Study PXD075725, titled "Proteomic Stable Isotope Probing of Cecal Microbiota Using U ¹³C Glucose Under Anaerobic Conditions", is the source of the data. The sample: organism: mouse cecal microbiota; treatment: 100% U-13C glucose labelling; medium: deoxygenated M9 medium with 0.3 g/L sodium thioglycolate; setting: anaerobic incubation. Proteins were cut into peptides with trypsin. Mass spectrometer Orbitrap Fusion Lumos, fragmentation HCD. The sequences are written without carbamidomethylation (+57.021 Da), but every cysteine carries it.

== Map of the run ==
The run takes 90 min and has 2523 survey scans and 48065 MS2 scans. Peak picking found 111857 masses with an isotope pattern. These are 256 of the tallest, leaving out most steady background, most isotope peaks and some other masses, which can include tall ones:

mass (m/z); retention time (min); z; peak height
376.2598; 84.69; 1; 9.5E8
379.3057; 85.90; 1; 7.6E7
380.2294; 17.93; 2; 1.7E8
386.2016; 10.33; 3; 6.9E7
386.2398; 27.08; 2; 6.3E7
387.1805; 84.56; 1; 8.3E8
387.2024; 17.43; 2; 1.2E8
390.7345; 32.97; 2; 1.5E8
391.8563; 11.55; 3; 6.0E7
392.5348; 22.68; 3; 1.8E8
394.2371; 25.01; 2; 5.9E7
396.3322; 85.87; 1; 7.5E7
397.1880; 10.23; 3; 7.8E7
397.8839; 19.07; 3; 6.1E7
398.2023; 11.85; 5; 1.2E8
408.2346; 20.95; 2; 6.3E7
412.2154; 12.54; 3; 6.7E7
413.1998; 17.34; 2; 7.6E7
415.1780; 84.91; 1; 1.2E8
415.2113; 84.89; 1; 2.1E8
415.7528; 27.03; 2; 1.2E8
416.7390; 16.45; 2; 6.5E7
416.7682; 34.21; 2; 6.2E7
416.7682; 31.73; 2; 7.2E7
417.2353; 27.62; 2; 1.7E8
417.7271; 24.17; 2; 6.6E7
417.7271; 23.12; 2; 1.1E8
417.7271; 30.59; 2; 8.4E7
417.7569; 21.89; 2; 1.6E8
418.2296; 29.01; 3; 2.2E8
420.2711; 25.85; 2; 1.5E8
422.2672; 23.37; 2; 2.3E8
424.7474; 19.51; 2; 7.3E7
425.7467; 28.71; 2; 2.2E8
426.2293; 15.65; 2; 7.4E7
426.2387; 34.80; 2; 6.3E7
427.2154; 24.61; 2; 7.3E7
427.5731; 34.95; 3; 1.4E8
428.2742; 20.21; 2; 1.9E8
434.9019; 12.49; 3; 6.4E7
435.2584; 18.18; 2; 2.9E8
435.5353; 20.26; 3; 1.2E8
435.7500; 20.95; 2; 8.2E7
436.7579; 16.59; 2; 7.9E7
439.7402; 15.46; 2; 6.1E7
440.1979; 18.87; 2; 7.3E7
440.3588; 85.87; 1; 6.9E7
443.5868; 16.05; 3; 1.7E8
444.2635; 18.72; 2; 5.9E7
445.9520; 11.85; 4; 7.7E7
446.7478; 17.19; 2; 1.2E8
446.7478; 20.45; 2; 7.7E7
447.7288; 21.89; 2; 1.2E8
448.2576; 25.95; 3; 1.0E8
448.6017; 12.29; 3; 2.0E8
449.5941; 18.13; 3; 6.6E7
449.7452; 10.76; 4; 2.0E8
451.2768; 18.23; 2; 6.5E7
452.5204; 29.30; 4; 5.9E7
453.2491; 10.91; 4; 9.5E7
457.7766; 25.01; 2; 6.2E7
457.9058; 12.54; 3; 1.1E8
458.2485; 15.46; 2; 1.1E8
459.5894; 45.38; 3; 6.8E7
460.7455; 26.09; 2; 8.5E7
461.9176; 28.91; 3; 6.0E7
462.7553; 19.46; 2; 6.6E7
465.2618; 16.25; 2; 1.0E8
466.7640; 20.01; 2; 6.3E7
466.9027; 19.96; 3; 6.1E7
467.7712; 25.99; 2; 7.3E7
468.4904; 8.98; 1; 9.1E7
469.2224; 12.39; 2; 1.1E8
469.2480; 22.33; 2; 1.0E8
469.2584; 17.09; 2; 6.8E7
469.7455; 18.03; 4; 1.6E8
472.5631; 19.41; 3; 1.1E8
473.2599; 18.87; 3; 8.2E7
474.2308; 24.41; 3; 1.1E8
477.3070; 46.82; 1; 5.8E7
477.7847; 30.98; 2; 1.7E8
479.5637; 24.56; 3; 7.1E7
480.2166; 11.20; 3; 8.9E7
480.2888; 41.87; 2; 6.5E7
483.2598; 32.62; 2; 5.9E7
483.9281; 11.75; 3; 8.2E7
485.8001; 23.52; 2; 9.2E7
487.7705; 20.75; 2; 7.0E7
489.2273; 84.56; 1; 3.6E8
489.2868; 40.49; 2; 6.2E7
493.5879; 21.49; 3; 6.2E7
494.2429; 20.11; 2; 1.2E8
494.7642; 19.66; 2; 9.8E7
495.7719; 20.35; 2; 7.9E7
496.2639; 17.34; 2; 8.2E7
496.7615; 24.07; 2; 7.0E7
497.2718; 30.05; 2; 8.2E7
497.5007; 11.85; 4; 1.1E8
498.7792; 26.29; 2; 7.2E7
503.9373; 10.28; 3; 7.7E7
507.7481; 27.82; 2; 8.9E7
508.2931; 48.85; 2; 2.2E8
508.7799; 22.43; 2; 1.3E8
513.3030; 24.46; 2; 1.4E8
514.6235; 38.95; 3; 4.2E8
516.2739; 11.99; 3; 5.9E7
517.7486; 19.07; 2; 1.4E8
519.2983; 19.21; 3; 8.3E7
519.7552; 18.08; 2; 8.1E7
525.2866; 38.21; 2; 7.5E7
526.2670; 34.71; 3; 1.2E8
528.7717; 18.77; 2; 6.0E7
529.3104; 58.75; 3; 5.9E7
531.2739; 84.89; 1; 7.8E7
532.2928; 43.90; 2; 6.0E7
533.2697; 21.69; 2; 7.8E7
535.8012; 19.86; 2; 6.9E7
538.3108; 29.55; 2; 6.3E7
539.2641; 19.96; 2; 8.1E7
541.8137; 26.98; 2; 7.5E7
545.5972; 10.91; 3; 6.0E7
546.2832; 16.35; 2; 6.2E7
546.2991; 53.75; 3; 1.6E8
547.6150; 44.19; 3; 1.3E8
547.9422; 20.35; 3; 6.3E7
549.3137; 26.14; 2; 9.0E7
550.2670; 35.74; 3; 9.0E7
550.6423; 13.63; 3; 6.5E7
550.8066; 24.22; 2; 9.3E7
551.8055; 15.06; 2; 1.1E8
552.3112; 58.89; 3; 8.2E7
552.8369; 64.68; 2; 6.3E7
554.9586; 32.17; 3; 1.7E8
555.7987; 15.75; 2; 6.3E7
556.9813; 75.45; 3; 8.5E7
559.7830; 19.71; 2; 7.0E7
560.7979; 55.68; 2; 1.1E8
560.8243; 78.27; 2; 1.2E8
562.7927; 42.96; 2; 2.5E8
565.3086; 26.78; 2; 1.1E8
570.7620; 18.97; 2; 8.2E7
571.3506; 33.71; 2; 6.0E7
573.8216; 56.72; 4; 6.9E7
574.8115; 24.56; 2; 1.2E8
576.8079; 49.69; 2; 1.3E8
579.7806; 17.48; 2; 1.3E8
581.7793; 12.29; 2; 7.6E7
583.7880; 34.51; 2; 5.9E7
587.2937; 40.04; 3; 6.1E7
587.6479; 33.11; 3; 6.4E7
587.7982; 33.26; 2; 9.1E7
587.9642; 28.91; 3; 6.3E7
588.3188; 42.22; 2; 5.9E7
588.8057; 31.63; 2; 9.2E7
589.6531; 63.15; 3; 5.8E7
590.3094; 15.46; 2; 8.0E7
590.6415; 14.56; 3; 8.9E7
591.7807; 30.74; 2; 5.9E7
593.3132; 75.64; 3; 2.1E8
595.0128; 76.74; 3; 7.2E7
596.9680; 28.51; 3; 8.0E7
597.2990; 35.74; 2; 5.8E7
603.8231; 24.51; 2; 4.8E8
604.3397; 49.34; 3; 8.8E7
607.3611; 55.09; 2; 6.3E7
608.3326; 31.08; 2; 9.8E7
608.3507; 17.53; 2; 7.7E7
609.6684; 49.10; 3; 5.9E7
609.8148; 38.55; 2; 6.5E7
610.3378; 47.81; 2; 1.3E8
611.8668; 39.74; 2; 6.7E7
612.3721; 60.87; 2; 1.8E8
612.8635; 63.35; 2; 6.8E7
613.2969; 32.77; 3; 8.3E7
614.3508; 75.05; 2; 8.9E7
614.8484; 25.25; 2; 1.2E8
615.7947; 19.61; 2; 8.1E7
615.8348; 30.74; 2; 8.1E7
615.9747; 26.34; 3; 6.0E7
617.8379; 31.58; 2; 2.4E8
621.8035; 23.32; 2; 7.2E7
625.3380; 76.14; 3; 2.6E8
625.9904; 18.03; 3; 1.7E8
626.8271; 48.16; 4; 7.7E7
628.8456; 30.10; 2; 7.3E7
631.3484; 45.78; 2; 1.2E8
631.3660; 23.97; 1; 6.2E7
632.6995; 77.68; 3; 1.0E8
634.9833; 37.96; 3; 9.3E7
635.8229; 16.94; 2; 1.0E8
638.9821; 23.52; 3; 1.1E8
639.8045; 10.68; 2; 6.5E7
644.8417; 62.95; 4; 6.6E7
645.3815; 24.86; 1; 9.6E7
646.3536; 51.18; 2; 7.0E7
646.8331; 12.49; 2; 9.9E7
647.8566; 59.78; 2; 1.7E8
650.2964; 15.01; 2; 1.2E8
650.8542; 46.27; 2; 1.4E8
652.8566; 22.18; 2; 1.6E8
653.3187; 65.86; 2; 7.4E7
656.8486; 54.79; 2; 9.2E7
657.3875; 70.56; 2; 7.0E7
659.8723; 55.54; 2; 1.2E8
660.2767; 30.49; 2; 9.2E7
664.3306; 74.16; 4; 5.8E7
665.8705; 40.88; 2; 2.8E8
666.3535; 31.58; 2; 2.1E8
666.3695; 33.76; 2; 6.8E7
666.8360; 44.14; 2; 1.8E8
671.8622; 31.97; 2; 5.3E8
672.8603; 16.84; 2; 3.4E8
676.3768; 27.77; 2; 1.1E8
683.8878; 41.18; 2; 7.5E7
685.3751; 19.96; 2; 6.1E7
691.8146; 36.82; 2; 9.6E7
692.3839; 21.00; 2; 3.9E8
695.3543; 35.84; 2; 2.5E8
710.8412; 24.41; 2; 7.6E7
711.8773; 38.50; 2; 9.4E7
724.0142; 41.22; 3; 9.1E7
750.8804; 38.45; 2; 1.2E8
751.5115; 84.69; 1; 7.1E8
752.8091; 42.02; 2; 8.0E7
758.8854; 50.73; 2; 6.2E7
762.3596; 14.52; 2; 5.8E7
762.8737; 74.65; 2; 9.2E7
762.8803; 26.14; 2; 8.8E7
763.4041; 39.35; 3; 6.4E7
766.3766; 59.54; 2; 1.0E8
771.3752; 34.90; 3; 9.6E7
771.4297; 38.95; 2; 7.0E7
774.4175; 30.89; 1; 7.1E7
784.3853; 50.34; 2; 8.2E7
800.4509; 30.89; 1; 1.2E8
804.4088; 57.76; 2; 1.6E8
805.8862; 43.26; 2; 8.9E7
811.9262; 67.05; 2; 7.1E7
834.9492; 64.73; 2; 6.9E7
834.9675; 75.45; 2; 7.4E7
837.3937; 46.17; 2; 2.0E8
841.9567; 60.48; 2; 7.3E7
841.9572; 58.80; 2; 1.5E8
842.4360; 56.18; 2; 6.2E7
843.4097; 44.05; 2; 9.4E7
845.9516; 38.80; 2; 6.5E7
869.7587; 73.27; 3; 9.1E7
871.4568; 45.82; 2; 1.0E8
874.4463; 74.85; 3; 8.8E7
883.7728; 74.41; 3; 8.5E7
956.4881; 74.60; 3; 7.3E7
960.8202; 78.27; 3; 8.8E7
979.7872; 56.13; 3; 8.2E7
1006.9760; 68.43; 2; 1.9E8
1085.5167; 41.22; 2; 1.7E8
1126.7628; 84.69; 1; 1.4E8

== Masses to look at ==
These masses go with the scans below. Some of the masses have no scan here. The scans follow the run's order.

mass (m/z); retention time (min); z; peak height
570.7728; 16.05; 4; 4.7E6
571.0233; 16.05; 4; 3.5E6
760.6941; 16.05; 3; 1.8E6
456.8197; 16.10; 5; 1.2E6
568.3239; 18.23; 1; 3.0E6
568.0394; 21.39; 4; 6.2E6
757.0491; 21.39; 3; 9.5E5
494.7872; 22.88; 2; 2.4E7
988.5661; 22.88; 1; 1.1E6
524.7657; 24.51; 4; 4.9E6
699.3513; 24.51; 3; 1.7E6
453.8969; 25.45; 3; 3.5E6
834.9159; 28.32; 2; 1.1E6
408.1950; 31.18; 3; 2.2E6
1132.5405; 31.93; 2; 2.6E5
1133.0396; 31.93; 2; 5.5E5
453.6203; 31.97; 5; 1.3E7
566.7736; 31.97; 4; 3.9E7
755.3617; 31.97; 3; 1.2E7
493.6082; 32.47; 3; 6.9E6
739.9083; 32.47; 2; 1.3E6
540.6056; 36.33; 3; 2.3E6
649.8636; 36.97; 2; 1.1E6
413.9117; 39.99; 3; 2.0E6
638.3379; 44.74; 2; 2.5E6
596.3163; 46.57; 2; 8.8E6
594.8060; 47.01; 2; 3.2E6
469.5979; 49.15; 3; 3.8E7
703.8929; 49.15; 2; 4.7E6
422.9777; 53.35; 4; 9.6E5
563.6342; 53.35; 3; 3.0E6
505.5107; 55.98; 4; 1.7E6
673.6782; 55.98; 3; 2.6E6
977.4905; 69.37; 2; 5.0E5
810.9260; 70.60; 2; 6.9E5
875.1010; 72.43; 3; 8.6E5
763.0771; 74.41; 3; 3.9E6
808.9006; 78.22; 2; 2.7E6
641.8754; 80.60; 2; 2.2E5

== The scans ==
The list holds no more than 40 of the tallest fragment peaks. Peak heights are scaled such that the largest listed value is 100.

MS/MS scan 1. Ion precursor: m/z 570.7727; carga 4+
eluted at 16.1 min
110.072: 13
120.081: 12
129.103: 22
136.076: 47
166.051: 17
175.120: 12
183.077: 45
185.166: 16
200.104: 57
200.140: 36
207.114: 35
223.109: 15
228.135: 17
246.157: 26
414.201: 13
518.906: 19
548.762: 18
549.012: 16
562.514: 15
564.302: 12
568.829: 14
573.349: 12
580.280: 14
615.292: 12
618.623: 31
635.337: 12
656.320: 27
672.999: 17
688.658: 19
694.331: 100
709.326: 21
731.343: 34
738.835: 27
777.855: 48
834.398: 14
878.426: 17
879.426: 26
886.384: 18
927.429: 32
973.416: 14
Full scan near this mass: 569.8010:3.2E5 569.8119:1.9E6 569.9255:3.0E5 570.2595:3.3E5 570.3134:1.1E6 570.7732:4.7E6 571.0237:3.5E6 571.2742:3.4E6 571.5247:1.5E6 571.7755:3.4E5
Interpreted peaks: 175.120 y1, 246.157 y2, 709.326 y12^2, 777.855 y13^2, 518.906 y13^3, 834.398 y14^2, 580.280 y15^3, 927.429 y16^2, 618.623 y16^3, 656.320 y17^3, 694.331 y18^3, 200.104 b2, 183.077 b2-NH3, 200.140 int(AK), 228.135 int(NL), 414.201 int(NLDA), 110.072 imm. H
Leading candidate: AQNLDAIHDTVHEM[Oxidation]AKDEAR (0.90)

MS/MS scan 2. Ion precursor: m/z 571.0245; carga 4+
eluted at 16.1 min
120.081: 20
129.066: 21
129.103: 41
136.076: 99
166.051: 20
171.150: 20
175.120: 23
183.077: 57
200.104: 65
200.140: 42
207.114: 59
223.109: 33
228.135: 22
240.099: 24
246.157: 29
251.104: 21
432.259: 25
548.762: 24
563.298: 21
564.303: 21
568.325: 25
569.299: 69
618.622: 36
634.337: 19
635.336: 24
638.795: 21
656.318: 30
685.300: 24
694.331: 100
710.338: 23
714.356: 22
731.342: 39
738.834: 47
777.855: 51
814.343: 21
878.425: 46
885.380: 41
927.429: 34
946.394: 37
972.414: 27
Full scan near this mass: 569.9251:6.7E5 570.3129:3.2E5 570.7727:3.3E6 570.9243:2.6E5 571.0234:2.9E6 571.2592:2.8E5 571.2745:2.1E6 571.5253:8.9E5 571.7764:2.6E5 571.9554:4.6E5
Interpreted peaks: 175.120 y1, 246.157 y2, 777.855 y13^2, 927.429 y16^2, 618.622 y16^3, 656.318 y17^3, 694.331 y18^3, 200.104 b2, 183.077 b2-NH3
Leading candidate: AQNLDAIHDTVHEM[Oxidation]AKDEAR as its M+1 isotope (0.65)

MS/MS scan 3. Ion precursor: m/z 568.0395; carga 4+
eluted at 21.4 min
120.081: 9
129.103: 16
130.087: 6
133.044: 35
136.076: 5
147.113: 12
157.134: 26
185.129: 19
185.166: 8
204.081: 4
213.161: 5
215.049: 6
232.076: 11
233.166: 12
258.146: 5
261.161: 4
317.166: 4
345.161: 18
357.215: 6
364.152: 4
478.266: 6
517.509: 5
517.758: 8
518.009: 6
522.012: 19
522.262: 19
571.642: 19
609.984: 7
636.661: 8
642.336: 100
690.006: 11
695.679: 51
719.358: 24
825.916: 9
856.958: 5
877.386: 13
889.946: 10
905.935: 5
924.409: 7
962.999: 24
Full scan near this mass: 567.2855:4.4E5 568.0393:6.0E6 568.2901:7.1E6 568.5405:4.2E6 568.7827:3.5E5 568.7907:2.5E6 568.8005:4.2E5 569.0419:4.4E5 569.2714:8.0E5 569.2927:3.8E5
Interpreted peaks: 147.113 y1, 856.958 y15^2, 571.642 y15^3, 609.984 y16^3, 962.999 y17^2, 642.336 y17^3, 695.679 y18^3, 522.012 y18^4, 719.358 y19^3, 185.129 b2, 345.161 b3, 129.103 y1-H2O, 130.087 y1-NH3, 258.146 y2-NH3, 157.134 a2, 317.166 a3, 204.081 int(AC-CO), 232.076 int(AC), 133.044 imm. C(cam), 522.262 y18^4 M+1
Leading candidate: IACPDNRPQMATVRPGVMQK (0.90)

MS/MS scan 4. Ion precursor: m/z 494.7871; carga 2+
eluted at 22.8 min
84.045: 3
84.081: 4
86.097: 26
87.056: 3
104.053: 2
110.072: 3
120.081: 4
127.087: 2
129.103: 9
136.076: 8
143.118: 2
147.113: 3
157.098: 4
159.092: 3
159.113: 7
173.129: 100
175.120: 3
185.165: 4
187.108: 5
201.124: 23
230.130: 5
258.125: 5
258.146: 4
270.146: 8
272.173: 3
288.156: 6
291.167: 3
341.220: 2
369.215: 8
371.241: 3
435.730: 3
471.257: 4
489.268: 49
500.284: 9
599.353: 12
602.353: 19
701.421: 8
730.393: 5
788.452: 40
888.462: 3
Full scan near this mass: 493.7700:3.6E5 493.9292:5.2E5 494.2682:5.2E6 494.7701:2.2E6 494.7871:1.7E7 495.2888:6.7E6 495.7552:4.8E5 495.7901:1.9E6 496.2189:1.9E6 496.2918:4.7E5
Interpreted peaks: 147.113 y1, 291.167 y3, 489.268 y5, 602.353 y6, 701.421 y7, 788.452 y8, 201.124 b2, 288.156 b3, 129.103 y1-H2O, 471.257 y5-H2O, 270.146 b3-H2O, 369.215 b4-H2O, 173.129 a2, 159.113 int(SV-CO), 187.108 int(SV), 84.081 imm. K-NH3, 86.097 imm. L/I
Leading candidate: SLSVIPTGSK (0.99)

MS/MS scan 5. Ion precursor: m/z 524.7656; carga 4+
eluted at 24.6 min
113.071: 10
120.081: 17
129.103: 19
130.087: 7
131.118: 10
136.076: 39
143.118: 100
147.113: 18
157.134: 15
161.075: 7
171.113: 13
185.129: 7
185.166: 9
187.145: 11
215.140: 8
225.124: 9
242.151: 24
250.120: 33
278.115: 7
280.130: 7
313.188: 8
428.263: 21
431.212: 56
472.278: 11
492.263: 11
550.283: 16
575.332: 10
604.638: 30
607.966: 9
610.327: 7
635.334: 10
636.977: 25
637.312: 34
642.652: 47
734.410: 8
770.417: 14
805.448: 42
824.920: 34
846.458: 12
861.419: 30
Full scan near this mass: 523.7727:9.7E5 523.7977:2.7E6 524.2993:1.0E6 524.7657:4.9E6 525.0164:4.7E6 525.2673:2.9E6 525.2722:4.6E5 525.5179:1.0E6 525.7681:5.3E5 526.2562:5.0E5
Interpreted peaks: 147.113 y1, 846.458 y8, 492.263 y9^2, 610.327 y11^2, 824.920 y15^2, 550.283 y15^3, 604.638 y16^3, 642.652 y17^3, 171.113 b2, 129.103 y1-H2O, 130.087 y1-NH3, 143.118 a2, 157.134 int(AL-CO), 185.129 int(AL), 250.120 int(NY-CO), 278.115 int(NY), 136.076 imm. Y
Leading candidate: GLNYGEDKHVHGELSEALK (0.90)

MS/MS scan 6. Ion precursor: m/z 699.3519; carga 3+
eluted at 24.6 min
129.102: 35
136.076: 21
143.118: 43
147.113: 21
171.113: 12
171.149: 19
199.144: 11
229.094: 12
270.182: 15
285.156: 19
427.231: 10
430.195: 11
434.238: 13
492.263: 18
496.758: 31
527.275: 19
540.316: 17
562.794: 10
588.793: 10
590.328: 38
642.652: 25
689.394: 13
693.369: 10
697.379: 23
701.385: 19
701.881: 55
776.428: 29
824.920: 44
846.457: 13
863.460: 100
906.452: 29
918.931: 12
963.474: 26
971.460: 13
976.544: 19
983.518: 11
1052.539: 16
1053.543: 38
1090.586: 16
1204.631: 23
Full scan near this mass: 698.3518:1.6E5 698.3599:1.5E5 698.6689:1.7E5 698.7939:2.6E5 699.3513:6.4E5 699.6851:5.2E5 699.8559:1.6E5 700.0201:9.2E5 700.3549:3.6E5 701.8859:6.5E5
The same neutral mass as scan 5, in a different charge state and at about the same time. Shared peaks include scan 5's b2, y1, y8, y9^2, y15^2 and y17^3.
Interpreted peaks: 147.113 y1, 846.457 y8, 983.518 y9, 492.263 y9^2, 824.920 y15^2, 906.452 y16^2, 963.474 y17^2, 642.652 y17^3, 171.113 b2, 285.156 b3, 918.931 b17^2, 129.102 y1-H2O, 143.118 a2, 430.195 int(GEDK), 136.076 imm. Y
Leading candidate: GLNYGEDKHVHGELSEALK (0.90)

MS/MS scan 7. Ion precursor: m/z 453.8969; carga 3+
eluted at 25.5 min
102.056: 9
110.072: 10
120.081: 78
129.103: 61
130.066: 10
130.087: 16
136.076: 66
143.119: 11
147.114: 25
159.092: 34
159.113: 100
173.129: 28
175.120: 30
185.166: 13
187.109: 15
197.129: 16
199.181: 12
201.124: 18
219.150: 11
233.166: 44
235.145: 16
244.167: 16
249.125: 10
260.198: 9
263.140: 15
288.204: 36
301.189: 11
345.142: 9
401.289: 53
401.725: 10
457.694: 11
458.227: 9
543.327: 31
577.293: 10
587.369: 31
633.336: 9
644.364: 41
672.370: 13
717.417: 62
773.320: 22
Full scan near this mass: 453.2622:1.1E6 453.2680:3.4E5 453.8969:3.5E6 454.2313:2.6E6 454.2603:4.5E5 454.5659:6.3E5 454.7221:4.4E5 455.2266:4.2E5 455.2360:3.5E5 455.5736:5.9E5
Interpreted peaks: 175.120 y1, 288.204 y2, 401.289 y3, 587.369 y4, 773.320 b7, 159.092 imm. W
Leading candidate: GTRDNNDWLIR (0.90)

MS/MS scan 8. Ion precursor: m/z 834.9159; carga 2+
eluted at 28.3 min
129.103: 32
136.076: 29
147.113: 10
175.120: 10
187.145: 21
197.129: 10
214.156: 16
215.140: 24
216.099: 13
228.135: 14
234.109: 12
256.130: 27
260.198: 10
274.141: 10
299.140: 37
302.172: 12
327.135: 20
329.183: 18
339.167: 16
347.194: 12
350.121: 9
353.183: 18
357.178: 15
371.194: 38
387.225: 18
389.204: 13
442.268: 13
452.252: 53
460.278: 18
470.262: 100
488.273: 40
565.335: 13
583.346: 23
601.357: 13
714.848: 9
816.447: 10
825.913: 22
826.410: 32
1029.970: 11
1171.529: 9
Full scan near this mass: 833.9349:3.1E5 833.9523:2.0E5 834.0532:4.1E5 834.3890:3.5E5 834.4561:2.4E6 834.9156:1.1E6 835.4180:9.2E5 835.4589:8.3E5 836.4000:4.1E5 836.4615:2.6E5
Interpreted peaks: 147.113 y1, 260.198 y2, 1171.529 y10, 129.103 y1-H2O, 214.156 a2, 825.913 parent-H2O^2, 826.410 parent-NH3^2
Leading candidate: QLKQDSESFSCVLK (0.60)

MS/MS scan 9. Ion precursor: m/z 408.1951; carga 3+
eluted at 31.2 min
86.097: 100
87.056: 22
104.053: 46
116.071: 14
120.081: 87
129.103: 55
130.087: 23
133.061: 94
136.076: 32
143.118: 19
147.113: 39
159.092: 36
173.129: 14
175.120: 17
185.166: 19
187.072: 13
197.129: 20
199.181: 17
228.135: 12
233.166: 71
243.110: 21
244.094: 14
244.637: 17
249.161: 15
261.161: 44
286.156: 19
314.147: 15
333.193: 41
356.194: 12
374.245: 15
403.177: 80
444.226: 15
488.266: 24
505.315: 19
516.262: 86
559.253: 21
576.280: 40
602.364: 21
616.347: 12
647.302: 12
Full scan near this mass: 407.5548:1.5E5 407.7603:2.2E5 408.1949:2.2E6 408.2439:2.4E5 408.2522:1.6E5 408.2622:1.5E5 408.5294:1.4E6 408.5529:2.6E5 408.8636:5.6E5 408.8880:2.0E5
Interpreted peaks: 147.113 y1, 333.193 y2, 576.280 y4, 403.177 b3, 516.262 b4, 647.302 b5, 129.103 y1-H2O, 130.087 y1-NH3, 444.226 y3-H2O, 559.253 y4-NH3, 488.266 a4, 244.094 int(NE), 86.097 imm. L/I, 87.056 imm. N, 104.053 imm. M, 159.092 imm. W
Leading candidate: MRDLMNEWK (0.99)

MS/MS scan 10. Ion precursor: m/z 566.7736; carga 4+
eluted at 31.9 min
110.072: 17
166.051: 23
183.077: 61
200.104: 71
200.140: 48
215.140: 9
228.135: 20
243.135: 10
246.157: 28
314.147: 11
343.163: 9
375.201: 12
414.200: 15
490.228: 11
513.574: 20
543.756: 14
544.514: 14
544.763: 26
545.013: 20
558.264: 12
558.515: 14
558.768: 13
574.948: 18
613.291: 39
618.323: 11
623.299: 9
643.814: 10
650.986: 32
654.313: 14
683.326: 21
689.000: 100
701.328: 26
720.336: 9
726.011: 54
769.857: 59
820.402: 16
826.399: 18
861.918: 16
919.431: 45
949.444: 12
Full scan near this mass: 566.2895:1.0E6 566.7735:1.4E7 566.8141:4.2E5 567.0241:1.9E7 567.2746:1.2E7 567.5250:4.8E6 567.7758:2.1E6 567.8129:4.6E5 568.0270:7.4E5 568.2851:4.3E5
Against scan 1, this peptide measures about 16.00 Da lighter. Shared peaks include that scan's b2 and y2. Moved by the same mass, divided by the ion's charge: that scan's y12^2 to 701.328, y13^2 to 769.857, y13^3 to 513.574, y14^2 to 826.399, y15^3 to 574.948.
Interpreted peaks: 246.157 y2, 375.201 y3, 490.228 y4, 618.323 y5, 820.402 y7, 949.444 y8, 543.756 y9^2, 643.814 y11^2, 701.328 y12^2, 769.857 y13^2, 513.574 y13^3, 826.399 y14^2, 861.918 y15^2, 574.948 y15^3, 919.431 y16^2, 650.986 y17^3, 689.000 y18^3, 200.104 b2, 314.147 b3, 613.291 b6, 183.077 b2-NH3, 200.140 int(AK), 228.135 int(NL), 343.163 int(NLD), 414.200 int(NLDA), 110.072 imm. H
Leading candidate: AQNLDAIHDTVHEMAKDEAR (0.99)

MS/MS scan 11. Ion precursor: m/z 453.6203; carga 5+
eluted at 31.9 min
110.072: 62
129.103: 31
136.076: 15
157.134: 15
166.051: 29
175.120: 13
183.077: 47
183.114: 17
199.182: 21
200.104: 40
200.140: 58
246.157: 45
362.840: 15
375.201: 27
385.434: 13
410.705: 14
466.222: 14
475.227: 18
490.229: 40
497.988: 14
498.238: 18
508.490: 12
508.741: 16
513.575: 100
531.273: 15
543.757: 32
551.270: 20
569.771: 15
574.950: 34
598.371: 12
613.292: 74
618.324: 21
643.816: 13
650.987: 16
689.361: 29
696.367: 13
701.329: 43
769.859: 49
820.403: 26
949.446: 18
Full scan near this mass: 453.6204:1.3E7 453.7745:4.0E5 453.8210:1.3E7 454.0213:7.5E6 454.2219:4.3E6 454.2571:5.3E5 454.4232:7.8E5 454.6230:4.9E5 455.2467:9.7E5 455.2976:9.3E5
Same neutral mass as scan 10, at another charge and at about the same time. Recurring here: scan 10's y8, y9^2, y11^2, y12^2, y13^2, y13^3, y15^3 and y17^3.
Interpreted peaks: 175.120 y1, 246.157 y2, 375.201 y3, 490.229 y4, 618.324 y5, 689.361 y6, 820.403 y7, 410.705 y7^2, 949.446 y8, 475.227 y8^2, 543.757 y9^2, 362.840 y9^3, 643.816 y11^2, 701.329 y12^2, 769.859 y13^2, 513.575 y13^3, 551.270 y14^3, 574.950 y15^3, 650.987 y17^3, 200.104 b2, 613.292 b6, 466.222 y8-H2O^2, 183.077 b2-NH3, 200.140 int(AK), 110.072 imm. H
Leading candidate: AQNLDAIHDTVHEMAKDEAR (0.99)

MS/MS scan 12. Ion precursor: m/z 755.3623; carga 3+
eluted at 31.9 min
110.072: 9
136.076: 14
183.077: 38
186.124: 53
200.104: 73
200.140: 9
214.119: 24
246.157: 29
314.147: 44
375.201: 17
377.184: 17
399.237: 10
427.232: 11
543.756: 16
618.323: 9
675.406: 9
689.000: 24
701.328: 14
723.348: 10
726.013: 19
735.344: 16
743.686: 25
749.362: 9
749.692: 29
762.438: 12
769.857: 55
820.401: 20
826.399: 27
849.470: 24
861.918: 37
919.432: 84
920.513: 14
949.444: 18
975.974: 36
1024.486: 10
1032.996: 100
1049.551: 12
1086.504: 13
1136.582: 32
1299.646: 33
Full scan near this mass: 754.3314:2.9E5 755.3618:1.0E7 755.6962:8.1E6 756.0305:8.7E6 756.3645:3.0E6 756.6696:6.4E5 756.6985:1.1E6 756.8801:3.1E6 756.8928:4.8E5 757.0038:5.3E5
Same neutral mass as scan 11, in a different charge state and at about the same time. The peaks in common include scan 11's y2, y3, y5, y7, y8, y9^2, y12^2 and y13^2.
Interpreted peaks: 246.157 y2, 375.201 y3, 618.323 y5, 820.401 y7, 949.444 y8, 1086.504 y9, 543.756 y9^2, 701.328 y12^2, 769.857 y13^2, 826.399 y14^2, 861.918 y15^2, 919.432 y16^2, 975.974 y17^2, 1032.996 y18^2, 689.000 y18^3, 200.104 b2, 314.147 b3, 427.232 b4, 1024.486 y18-NH3^2, 183.077 b2-NH3, 399.237 a4, 749.362 parent-H2O^3, 749.692 parent-NH3^3, 200.140 int(AK), 110.072 imm. H
Leading candidate: AQNLDAIHDTVHEMAKDEAR (0.99)

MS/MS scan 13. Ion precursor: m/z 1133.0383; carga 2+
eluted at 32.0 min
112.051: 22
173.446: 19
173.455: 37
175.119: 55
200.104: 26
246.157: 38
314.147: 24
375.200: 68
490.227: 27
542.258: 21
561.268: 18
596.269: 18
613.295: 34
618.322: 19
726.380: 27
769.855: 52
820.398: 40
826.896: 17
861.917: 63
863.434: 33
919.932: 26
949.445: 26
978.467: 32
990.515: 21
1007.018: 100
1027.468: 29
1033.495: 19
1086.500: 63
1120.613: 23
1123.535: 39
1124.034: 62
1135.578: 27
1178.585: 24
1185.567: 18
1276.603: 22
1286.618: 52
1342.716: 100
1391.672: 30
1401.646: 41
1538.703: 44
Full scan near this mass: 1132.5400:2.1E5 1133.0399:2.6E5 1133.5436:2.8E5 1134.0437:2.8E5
Interpreted peaks: 175.119 y1, 246.157 y2, 375.200 y3, 490.227 y4, 618.322 y5, 820.398 y7, 949.445 y8, 1086.500 y9, 1185.567 y10, 1286.618 y11, 1401.646 y12, 1538.703 y13, 769.855 y13^2, 861.917 y15^2, 200.104 b2, 314.147 b3, 542.258 b5, 613.295 b6, 726.380 b7, 863.434 b8, 978.467 b9, 1178.585 b11, 596.269 b6-NH3, 1123.535 parent-H2O^2, 1124.034 parent-NH3^2
Leading candidate: AQNLDAIHDTVHEMAKDEAR as its M+1 isotope (0.99)

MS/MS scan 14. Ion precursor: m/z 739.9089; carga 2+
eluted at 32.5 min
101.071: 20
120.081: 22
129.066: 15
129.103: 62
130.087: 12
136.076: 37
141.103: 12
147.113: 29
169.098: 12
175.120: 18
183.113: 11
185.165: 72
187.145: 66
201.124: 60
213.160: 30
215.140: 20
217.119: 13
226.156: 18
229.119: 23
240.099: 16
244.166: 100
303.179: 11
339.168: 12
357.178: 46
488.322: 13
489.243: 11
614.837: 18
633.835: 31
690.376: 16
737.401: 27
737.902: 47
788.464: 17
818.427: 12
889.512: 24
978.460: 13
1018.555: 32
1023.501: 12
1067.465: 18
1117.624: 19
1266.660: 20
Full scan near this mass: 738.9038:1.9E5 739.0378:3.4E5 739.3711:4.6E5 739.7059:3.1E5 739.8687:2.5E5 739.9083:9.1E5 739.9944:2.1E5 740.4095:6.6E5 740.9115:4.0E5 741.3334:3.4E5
Interpreted peaks: 147.113 y1, 244.166 y2, 1266.660 y11, 633.835 y11^2, 690.376 y12^2, 213.160 b2, 129.103 y1-H2O, 130.087 y1-NH3, 226.156 y2-H2O, 185.165 a2, 136.076 imm. Y
Leading candidate: VLSSYDKIESLPK (0.90)

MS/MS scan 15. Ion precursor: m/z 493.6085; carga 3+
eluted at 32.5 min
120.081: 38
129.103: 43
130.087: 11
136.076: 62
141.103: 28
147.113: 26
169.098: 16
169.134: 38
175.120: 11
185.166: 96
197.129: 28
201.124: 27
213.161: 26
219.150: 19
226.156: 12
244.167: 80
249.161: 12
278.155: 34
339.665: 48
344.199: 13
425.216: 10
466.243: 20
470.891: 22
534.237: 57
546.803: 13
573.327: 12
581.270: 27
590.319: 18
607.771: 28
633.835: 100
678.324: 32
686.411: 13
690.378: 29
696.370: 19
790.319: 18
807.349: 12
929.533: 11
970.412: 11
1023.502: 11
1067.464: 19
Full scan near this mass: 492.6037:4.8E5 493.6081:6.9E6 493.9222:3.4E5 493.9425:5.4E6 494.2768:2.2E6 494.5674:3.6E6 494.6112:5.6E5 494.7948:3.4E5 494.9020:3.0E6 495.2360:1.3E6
The same neutral mass as scan 14, in a different charge state and at about the same time. Recurring here: that scan's b2, y1, y2, y11^2 and y12^2.
Interpreted peaks: 147.113 y1, 244.167 y2, 573.327 y5, 686.411 y6, 929.533 y8, 546.803 y9^2, 590.319 y10^2, 633.835 y11^2, 690.378 y12^2, 213.161 b2, 129.103 y1-H2O, 130.087 y1-NH3, 226.156 y2-H2O, 185.166 a2, 201.124 int(LS), 136.076 imm. Y
Leading candidate: VLSSYDKIESLPK (0.99)

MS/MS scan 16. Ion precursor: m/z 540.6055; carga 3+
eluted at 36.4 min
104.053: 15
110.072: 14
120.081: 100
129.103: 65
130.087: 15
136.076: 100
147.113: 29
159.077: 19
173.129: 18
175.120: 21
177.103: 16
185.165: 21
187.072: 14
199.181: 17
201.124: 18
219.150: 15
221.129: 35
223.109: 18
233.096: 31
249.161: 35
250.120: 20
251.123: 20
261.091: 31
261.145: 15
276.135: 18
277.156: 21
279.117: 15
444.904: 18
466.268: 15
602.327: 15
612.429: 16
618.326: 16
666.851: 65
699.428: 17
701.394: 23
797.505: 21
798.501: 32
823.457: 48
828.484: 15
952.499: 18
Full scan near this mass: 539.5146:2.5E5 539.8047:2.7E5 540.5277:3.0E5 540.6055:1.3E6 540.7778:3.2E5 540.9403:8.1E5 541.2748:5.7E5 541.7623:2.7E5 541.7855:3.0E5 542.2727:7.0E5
Interpreted peaks: 175.120 y1, 618.326 y10^2, 666.851 y11^2, 444.904 y11^3, 187.072 b2, 159.077 a2, 136.076 imm. Y
Leading candidate: DATPYDDRADLVIR (0.70)

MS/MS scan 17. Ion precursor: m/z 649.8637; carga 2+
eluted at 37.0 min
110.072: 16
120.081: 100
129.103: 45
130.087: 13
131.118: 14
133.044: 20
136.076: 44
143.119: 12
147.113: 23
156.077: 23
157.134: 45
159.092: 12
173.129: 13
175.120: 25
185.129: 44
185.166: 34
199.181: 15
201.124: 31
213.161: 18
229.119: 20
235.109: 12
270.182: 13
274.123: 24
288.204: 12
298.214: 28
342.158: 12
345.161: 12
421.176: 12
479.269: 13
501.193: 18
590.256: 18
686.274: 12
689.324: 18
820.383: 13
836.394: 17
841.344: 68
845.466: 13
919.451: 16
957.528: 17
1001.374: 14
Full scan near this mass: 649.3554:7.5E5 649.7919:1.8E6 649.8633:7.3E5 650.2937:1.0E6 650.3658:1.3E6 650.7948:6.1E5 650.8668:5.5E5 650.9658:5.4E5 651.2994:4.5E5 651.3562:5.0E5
Interpreted peaks: none made
Leading candidate: no peptide assigned

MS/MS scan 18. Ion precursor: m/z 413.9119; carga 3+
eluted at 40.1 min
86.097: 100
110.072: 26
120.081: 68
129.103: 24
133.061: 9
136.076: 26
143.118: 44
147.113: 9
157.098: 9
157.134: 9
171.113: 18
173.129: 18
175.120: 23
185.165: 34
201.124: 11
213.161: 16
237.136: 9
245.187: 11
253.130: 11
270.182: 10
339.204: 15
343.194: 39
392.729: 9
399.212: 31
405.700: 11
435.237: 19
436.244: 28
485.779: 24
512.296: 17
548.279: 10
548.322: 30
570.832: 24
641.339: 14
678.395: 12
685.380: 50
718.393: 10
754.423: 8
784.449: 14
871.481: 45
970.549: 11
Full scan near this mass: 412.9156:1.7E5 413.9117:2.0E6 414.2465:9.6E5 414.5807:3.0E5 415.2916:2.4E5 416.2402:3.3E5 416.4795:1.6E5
Interpreted peaks: 435.237 y3, 548.322 y4, 685.380 y5, 343.194 y5^2, 784.449 y6, 392.729 y6^2, 871.481 y7, 436.244 y7^2, 970.549 y8, 485.779 y8^2, 570.832 y10^2, 157.098 b2, 270.182 b3, 129.103 a2, 143.118 int(GL-CO), 171.113 int(GL), 185.165 int(LV-CO), 213.161 int(LV), 237.136 int(VH), 86.097 imm. L/I, 110.072 imm. H, 136.076 imm. Y
Leading candidate: VGLVSVHLYRP (0.99)

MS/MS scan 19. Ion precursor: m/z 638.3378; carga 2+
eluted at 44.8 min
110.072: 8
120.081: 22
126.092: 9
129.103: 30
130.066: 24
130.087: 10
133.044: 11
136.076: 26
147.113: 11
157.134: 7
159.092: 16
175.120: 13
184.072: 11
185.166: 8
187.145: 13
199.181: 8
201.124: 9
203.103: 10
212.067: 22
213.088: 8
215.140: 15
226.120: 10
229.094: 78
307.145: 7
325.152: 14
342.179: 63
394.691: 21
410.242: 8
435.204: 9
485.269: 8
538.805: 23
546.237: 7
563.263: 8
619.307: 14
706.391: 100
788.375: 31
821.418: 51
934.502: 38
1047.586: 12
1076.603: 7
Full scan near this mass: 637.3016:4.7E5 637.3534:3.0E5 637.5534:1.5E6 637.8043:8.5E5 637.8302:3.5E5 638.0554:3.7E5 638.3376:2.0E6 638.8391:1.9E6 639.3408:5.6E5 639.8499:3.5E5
Interpreted peaks: 175.120 y1, 706.391 y6, 821.418 y7, 934.502 y8, 1047.586 y9, 229.094 b2, 342.179 b3, 212.067 b2-NH3, 325.152 b3-NH3, 201.124 int(SL), 213.088 int(DP), 136.076 imm. Y
Leading candidate: NNLIDPSLYAR (0.99)

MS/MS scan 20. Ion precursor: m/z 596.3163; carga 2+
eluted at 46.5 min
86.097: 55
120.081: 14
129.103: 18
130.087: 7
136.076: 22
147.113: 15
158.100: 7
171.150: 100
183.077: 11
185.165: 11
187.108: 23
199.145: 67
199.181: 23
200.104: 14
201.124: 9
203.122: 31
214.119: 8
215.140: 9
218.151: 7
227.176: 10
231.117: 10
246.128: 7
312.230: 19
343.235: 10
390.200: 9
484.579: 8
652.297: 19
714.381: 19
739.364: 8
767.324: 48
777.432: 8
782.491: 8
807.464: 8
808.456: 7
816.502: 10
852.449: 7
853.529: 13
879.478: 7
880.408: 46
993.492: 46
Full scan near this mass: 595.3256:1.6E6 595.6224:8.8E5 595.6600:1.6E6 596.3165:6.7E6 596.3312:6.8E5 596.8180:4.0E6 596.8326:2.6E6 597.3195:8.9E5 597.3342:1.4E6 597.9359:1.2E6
Interpreted peaks: 147.113 y1, 390.200 y3, 652.297 y5, 767.324 y6, 880.408 y7, 993.492 y8, 199.145 b2, 312.230 b3, 129.103 y1-H2O, 130.087 y1-NH3, 171.150 a2, 199.181 int(IL-CO), 227.176 int(IL), 86.097 imm. L/I, 120.081 imm. F
Leading candidate: VVILDFDNEK (0.99)

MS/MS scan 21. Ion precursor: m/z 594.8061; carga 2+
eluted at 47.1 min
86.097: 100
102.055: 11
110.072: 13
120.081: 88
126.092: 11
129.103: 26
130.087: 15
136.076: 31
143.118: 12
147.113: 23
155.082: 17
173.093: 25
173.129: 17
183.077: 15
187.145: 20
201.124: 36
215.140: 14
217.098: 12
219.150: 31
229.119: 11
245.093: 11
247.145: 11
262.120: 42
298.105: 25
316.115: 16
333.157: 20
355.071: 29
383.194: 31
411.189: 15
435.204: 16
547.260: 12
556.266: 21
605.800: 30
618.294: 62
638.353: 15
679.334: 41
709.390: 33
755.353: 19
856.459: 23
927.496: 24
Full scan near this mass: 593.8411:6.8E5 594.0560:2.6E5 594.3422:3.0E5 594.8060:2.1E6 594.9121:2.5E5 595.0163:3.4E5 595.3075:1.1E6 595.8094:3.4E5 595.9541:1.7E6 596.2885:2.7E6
Interpreted peaks: 147.113 y1, 638.353 y6, 709.390 y7, 856.459 y8, 927.496 y9, 262.120 b2, 333.157 b3, 129.103 y1-H2O, 130.087 y1-NH3, 245.093 b2-NH3, 86.097 imm. L/I, 120.081 imm. F, 136.076 imm. Y
Leading candidate: FNAFASAGYLK (0.99)

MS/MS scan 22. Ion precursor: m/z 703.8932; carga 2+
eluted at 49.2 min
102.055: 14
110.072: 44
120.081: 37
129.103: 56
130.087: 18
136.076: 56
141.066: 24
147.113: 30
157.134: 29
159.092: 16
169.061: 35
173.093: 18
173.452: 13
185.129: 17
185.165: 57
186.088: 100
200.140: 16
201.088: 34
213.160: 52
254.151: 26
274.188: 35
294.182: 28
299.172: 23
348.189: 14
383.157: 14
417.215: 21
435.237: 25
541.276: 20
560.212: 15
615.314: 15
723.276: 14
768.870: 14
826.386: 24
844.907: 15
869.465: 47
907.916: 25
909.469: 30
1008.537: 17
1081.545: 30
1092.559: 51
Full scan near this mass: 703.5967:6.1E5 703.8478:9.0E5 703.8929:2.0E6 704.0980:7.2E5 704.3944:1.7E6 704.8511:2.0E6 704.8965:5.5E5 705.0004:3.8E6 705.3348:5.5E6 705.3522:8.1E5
Interpreted peaks: 274.188 y2, 869.465 y7, 435.237 y7^2, 1081.545 y9, 541.276 y9^2, 213.160 b2, 185.165 a2, 110.072 imm. H, 120.081 imm. F
Leading candidate: VILPDPVFHDVR (0.90)

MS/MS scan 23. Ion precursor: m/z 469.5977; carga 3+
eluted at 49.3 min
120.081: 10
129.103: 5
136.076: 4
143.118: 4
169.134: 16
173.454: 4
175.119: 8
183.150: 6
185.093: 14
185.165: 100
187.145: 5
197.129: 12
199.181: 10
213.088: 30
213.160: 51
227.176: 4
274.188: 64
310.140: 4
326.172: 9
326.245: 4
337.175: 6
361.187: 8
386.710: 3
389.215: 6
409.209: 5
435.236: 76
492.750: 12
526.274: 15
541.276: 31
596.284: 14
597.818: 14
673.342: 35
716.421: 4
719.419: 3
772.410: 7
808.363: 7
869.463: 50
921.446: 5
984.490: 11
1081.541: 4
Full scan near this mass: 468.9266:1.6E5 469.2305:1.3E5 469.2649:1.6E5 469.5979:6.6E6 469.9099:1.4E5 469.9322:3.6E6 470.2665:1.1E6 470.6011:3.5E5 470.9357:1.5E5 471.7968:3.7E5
The same neutral mass as scan 22, at another charge and at about the same time. Recurring here: scan 22's b2, y2, y7, y7^2, y9 and y9^2.
Interpreted peaks: 175.119 y1, 274.188 y2, 389.215 y3, 526.274 y4, 673.342 y5, 337.175 y5^2, 772.410 y6, 386.710 y6^2, 869.463 y7, 435.236 y7^2, 984.490 y8, 492.750 y8^2, 1081.541 y9, 541.276 y9^2, 361.187 y9^3, 597.818 y10^2, 213.160 b2, 326.245 b3, 185.165 a2, 169.134 int(PV-CO), 185.093 int(PD-CO), 197.129 int(PV), 199.181 int(IL-CO), 213.088 int(PD), 227.176 int(IL), 310.140 int(PDP), 326.172 int(LPD), 409.209 int(PDPV), 596.284 int(PVFHD), 120.081 imm. F
Leading candidate: VILPDPVFHDVR (0.99)

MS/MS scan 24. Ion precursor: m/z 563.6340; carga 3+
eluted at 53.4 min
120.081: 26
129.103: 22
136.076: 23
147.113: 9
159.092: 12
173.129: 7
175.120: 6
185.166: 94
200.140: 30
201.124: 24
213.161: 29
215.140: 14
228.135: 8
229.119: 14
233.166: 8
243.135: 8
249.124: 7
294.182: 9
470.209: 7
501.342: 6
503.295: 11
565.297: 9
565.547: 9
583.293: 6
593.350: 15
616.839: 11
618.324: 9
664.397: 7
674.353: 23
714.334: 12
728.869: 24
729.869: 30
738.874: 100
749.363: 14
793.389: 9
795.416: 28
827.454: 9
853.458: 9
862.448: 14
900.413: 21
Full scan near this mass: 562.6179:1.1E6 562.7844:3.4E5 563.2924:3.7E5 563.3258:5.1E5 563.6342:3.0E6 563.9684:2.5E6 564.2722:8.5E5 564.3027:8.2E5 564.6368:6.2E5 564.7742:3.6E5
Interpreted peaks: 147.113 y1, 503.295 y4, 618.324 y5, 749.363 y6, 862.448 y7, 616.839 y10^2, 674.353 y11^2, 738.874 y12^2, 795.416 y13^2, 213.161 b2, 827.454 b7, 129.103 y1-H2O, 729.869 y12-H2O^2, 185.166 a2, 201.124 int(DI-CO), 215.140 int(IE-CO), 229.119 int(DI), 243.135 int(IE)
Leading candidate: VIEDIEKLMDEARK (0.99)

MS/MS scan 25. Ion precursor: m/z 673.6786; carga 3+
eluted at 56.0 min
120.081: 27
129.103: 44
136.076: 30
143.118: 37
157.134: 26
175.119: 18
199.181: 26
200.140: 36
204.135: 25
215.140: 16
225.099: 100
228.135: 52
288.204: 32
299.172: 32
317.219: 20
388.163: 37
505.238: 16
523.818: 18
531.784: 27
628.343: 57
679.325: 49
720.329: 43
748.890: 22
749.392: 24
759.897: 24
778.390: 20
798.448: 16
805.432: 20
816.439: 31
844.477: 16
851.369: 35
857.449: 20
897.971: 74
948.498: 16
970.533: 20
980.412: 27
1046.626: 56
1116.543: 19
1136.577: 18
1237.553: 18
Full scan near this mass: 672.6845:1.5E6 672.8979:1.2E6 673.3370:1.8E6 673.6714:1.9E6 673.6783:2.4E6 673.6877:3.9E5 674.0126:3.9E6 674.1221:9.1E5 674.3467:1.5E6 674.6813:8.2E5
Interpreted peaks: 204.135 y2, 317.219 y3, 844.477 y8, 759.897 y14^2, 816.439 y15^2, 897.971 y16^2, 225.099 b2, 388.163 b3, 129.103 y1-H2O, 778.390 b14-H2O^2, 136.076 imm. Y
Leading candidate: SHYLGESICKDLGIELGK (0.90)

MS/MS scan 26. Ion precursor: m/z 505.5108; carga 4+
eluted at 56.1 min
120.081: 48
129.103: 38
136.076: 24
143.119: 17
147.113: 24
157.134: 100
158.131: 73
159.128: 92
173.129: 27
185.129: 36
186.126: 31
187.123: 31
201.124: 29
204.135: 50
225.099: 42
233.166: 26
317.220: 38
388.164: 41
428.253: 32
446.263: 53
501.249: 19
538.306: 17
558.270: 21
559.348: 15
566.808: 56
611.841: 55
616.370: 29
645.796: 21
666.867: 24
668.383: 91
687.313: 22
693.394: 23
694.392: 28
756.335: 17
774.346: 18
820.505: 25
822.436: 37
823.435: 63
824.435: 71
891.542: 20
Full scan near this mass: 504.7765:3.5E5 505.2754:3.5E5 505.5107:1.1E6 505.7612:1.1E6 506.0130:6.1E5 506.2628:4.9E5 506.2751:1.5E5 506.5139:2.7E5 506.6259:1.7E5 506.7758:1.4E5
The same neutral mass as scan 25, in a different charge state and at about the same time. Recurring here: that scan's b2, b3, y2 and y3.
Interpreted peaks: 147.113 y1, 204.135 y2, 317.220 y3, 446.263 y4, 559.348 y5, 616.370 y6, 566.808 y10^2, 666.867 y12^2, 225.099 b2, 388.164 b3, 501.249 b4, 558.270 b5, 687.313 b6, 774.346 b7, 645.796 b11^2, 129.103 y1-H2O, 186.126 y2-H2O, 428.253 y4-H2O, 756.335 b7-H2O, 136.076 imm. Y
Leading candidate: SHYLGESICKDLGIELGK (0.99)

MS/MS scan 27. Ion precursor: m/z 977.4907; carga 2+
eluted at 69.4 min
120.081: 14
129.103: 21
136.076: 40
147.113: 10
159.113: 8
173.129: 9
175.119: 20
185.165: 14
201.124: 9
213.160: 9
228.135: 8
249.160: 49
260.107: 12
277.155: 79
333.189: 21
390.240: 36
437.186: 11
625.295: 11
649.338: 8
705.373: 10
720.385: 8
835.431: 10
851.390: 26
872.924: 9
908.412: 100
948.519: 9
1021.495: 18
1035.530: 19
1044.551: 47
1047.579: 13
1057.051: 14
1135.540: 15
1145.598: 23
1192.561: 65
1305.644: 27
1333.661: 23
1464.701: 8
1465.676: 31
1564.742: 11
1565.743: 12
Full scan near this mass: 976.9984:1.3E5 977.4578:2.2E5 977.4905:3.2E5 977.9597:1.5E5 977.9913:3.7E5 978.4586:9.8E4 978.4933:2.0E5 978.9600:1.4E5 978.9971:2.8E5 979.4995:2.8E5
Interpreted peaks: 175.119 y1, 333.189 y3, 625.295 y5, 851.390 y7, 908.412 y8, 1021.495 y9, 1135.540 y10, 1192.561 y11, 1305.644 y12, 1465.676 y13, 1564.742 y14, 277.155 b2, 390.240 b3, 649.338 b5, 249.160 a2, 185.165 int(IV-CO), 213.160 int(IV), 228.135 int(NI), 260.107 int(VC), 136.076 imm. Y, 1565.743 y14 M+1
Leading candidate: YLIVCLGNIGPEYEGTR (0.99)

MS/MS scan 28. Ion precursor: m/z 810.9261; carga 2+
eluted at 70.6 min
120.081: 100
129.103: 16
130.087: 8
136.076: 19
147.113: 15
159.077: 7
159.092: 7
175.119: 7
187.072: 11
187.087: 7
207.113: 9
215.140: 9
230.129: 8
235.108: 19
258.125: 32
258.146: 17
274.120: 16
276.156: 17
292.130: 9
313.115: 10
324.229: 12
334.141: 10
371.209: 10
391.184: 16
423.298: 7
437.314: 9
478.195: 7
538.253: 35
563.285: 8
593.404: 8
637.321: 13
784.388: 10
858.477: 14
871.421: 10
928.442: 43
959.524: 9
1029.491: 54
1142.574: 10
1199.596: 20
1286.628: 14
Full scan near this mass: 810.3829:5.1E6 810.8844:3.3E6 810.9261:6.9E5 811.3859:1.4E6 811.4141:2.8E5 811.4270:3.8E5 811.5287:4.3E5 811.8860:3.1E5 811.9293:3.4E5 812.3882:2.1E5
Interpreted peaks: 147.113 y1, 858.477 y7, 959.524 y8, 258.125 b2, 371.209 b3, 129.103 y1-H2O, 130.087 y1-NH3, 230.129 a2, 136.076 imm. Y, 159.092 imm. W
Leading candidate: AWLYQTPCDILIK (0.90)

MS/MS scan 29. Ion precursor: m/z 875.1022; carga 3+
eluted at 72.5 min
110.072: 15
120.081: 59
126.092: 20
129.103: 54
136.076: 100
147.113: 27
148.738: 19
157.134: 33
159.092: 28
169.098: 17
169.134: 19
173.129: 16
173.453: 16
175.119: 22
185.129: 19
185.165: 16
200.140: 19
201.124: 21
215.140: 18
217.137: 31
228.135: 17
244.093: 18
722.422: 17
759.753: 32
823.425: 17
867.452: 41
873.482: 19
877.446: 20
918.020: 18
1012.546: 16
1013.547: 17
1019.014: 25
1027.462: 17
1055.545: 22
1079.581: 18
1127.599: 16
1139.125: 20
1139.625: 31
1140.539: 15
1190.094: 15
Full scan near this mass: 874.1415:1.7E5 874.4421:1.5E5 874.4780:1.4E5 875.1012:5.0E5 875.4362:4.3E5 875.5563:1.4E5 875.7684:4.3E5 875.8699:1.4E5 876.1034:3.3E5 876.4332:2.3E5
Interpreted peaks: none made
Leading candidate: unidentified

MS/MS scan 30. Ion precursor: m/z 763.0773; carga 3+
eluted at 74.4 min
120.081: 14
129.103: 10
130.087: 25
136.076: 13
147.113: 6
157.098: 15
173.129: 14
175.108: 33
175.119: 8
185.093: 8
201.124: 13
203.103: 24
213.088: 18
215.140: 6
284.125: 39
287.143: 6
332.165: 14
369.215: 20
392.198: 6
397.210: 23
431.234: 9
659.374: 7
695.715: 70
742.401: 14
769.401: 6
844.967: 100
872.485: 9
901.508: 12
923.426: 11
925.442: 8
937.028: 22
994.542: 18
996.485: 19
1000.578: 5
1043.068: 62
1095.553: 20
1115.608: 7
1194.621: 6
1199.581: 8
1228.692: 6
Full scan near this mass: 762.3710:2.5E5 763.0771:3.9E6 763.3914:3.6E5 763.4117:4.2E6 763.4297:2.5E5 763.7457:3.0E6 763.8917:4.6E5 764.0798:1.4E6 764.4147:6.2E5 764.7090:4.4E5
Interpreted peaks: 175.119 y1, 659.374 y5, 872.485 y7, 1000.578 y8, 1115.608 y9, 1228.692 y10, 844.967 y14^2, 901.508 y15^2, 937.028 y16^2, 994.542 y17^2, 1043.068 y18^2, 695.715 y18^3, 203.103 b2, 185.093 b2-H2O, 175.108 a2, 173.129 int(SI-CO), 201.124 int(SI), 213.088 int(PD), 284.125 int(PDA), 397.210 int(PDAL), 136.076 imm. Y
Leading candidate: TTPDALPYSILDKNVELLER (0.99)

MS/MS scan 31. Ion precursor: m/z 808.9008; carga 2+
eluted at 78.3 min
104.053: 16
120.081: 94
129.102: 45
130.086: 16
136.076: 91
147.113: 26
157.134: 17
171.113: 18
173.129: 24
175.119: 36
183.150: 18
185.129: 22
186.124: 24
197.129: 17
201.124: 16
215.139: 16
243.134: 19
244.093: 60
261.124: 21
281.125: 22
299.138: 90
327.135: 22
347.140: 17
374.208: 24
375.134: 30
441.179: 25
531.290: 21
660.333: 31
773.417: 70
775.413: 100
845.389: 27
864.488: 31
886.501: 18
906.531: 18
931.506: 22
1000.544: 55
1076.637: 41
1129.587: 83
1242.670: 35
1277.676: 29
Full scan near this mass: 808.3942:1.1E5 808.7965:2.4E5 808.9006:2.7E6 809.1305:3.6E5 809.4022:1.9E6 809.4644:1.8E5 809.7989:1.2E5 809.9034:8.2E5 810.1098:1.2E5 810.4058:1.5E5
Interpreted peaks: 175.119 y1, 531.290 y4, 660.333 y5, 773.417 y6, 886.501 y7, 1000.544 y8, 1129.587 y9, 1242.670 y10, 244.093 b3, 375.134 b4, 347.140 a4, 104.053 imm. M
Leading candidate: ADGMIENILENLER (0.99)

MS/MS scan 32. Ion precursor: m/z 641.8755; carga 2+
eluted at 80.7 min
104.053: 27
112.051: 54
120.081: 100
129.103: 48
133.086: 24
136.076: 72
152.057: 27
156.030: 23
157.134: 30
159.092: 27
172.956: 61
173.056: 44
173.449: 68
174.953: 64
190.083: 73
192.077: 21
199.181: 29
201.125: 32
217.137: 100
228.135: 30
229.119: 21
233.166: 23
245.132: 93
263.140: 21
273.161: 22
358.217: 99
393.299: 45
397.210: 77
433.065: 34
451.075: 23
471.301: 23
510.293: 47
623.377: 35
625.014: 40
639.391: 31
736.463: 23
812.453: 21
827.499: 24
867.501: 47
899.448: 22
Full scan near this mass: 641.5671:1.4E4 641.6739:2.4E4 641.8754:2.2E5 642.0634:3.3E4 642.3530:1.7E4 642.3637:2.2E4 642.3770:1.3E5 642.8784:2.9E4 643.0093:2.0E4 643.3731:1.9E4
Interpreted peaks: 190.083 y2, 812.453 y8, 245.132 b2, 358.217 b3, 471.301 b4, 639.391 b6, 867.501 b8, 173.056 y2-NH3, 217.137 a2, 397.210 int(PAID), 510.293 int(PAIDI), 623.377 int(PAIDIL), 104.053 imm. M
Leading candidate: MIILPAIDILNG (0.99)

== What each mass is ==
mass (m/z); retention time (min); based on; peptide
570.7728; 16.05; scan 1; AQNLDAIHDTVHEM[Oxidation]AKDEAR
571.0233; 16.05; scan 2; AQNLDAIHDTVHEM[Oxidation]AKDEAR as its M+1 isotope (uncertain)
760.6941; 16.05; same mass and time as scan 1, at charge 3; AQNLDAIHDTVHEM[Oxidation]AKDEAR
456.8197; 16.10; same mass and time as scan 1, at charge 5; AQNLDAIHDTVHEM[Oxidation]AKDEAR
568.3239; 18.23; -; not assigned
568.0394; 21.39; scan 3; IACPDNRPQMATVRPGVMQK
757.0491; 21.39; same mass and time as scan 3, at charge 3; IACPDNRPQMATVRPGVMQK
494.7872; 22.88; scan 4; SLSVIPTGSK
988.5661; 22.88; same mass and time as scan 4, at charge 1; SLSVIPTGSK
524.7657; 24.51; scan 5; GLNYGEDKHVHGELSEALK
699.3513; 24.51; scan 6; GLNYGEDKHVHGELSEALK
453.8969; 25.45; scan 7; GTRDNNDWLIR
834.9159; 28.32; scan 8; QLKQDSESFSCVLK (uncertain)
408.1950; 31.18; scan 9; MRDLMNEWK
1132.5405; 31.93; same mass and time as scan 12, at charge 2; AQNLDAIHDTVHEMAKDEAR
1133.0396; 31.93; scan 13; AQNLDAIHDTVHEMAKDEAR as its M+1 isotope
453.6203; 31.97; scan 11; AQNLDAIHDTVHEMAKDEAR
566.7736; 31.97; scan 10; AQNLDAIHDTVHEMAKDEAR
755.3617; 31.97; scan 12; AQNLDAIHDTVHEMAKDEAR
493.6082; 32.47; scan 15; VLSSYDKIESLPK
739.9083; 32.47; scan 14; VLSSYDKIESLPK
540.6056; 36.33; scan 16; DATPYDDRADLVIR (uncertain)
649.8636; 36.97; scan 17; not assigned
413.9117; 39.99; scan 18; VGLVSVHLYRP
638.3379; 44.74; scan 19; NNLIDPSLYAR
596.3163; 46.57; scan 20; VVILDFDNEK
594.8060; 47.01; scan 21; FNAFASAGYLK
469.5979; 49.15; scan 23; VILPDPVFHDVR
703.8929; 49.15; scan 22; VILPDPVFHDVR
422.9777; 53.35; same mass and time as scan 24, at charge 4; VIEDIEKLMDEARK
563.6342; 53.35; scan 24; VIEDIEKLMDEARK
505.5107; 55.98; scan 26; SHYLGESICKDLGIELGK
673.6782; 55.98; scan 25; SHYLGESICKDLGIELGK
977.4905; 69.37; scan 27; YLIVCLGNIGPEYEGTR
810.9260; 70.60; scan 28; AWLYQTPCDILIK
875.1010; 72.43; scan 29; not assigned
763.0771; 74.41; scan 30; TTPDALPYSILDKNVELLER
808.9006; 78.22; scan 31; ADGMIENILENLER
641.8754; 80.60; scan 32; MIILPAIDILNG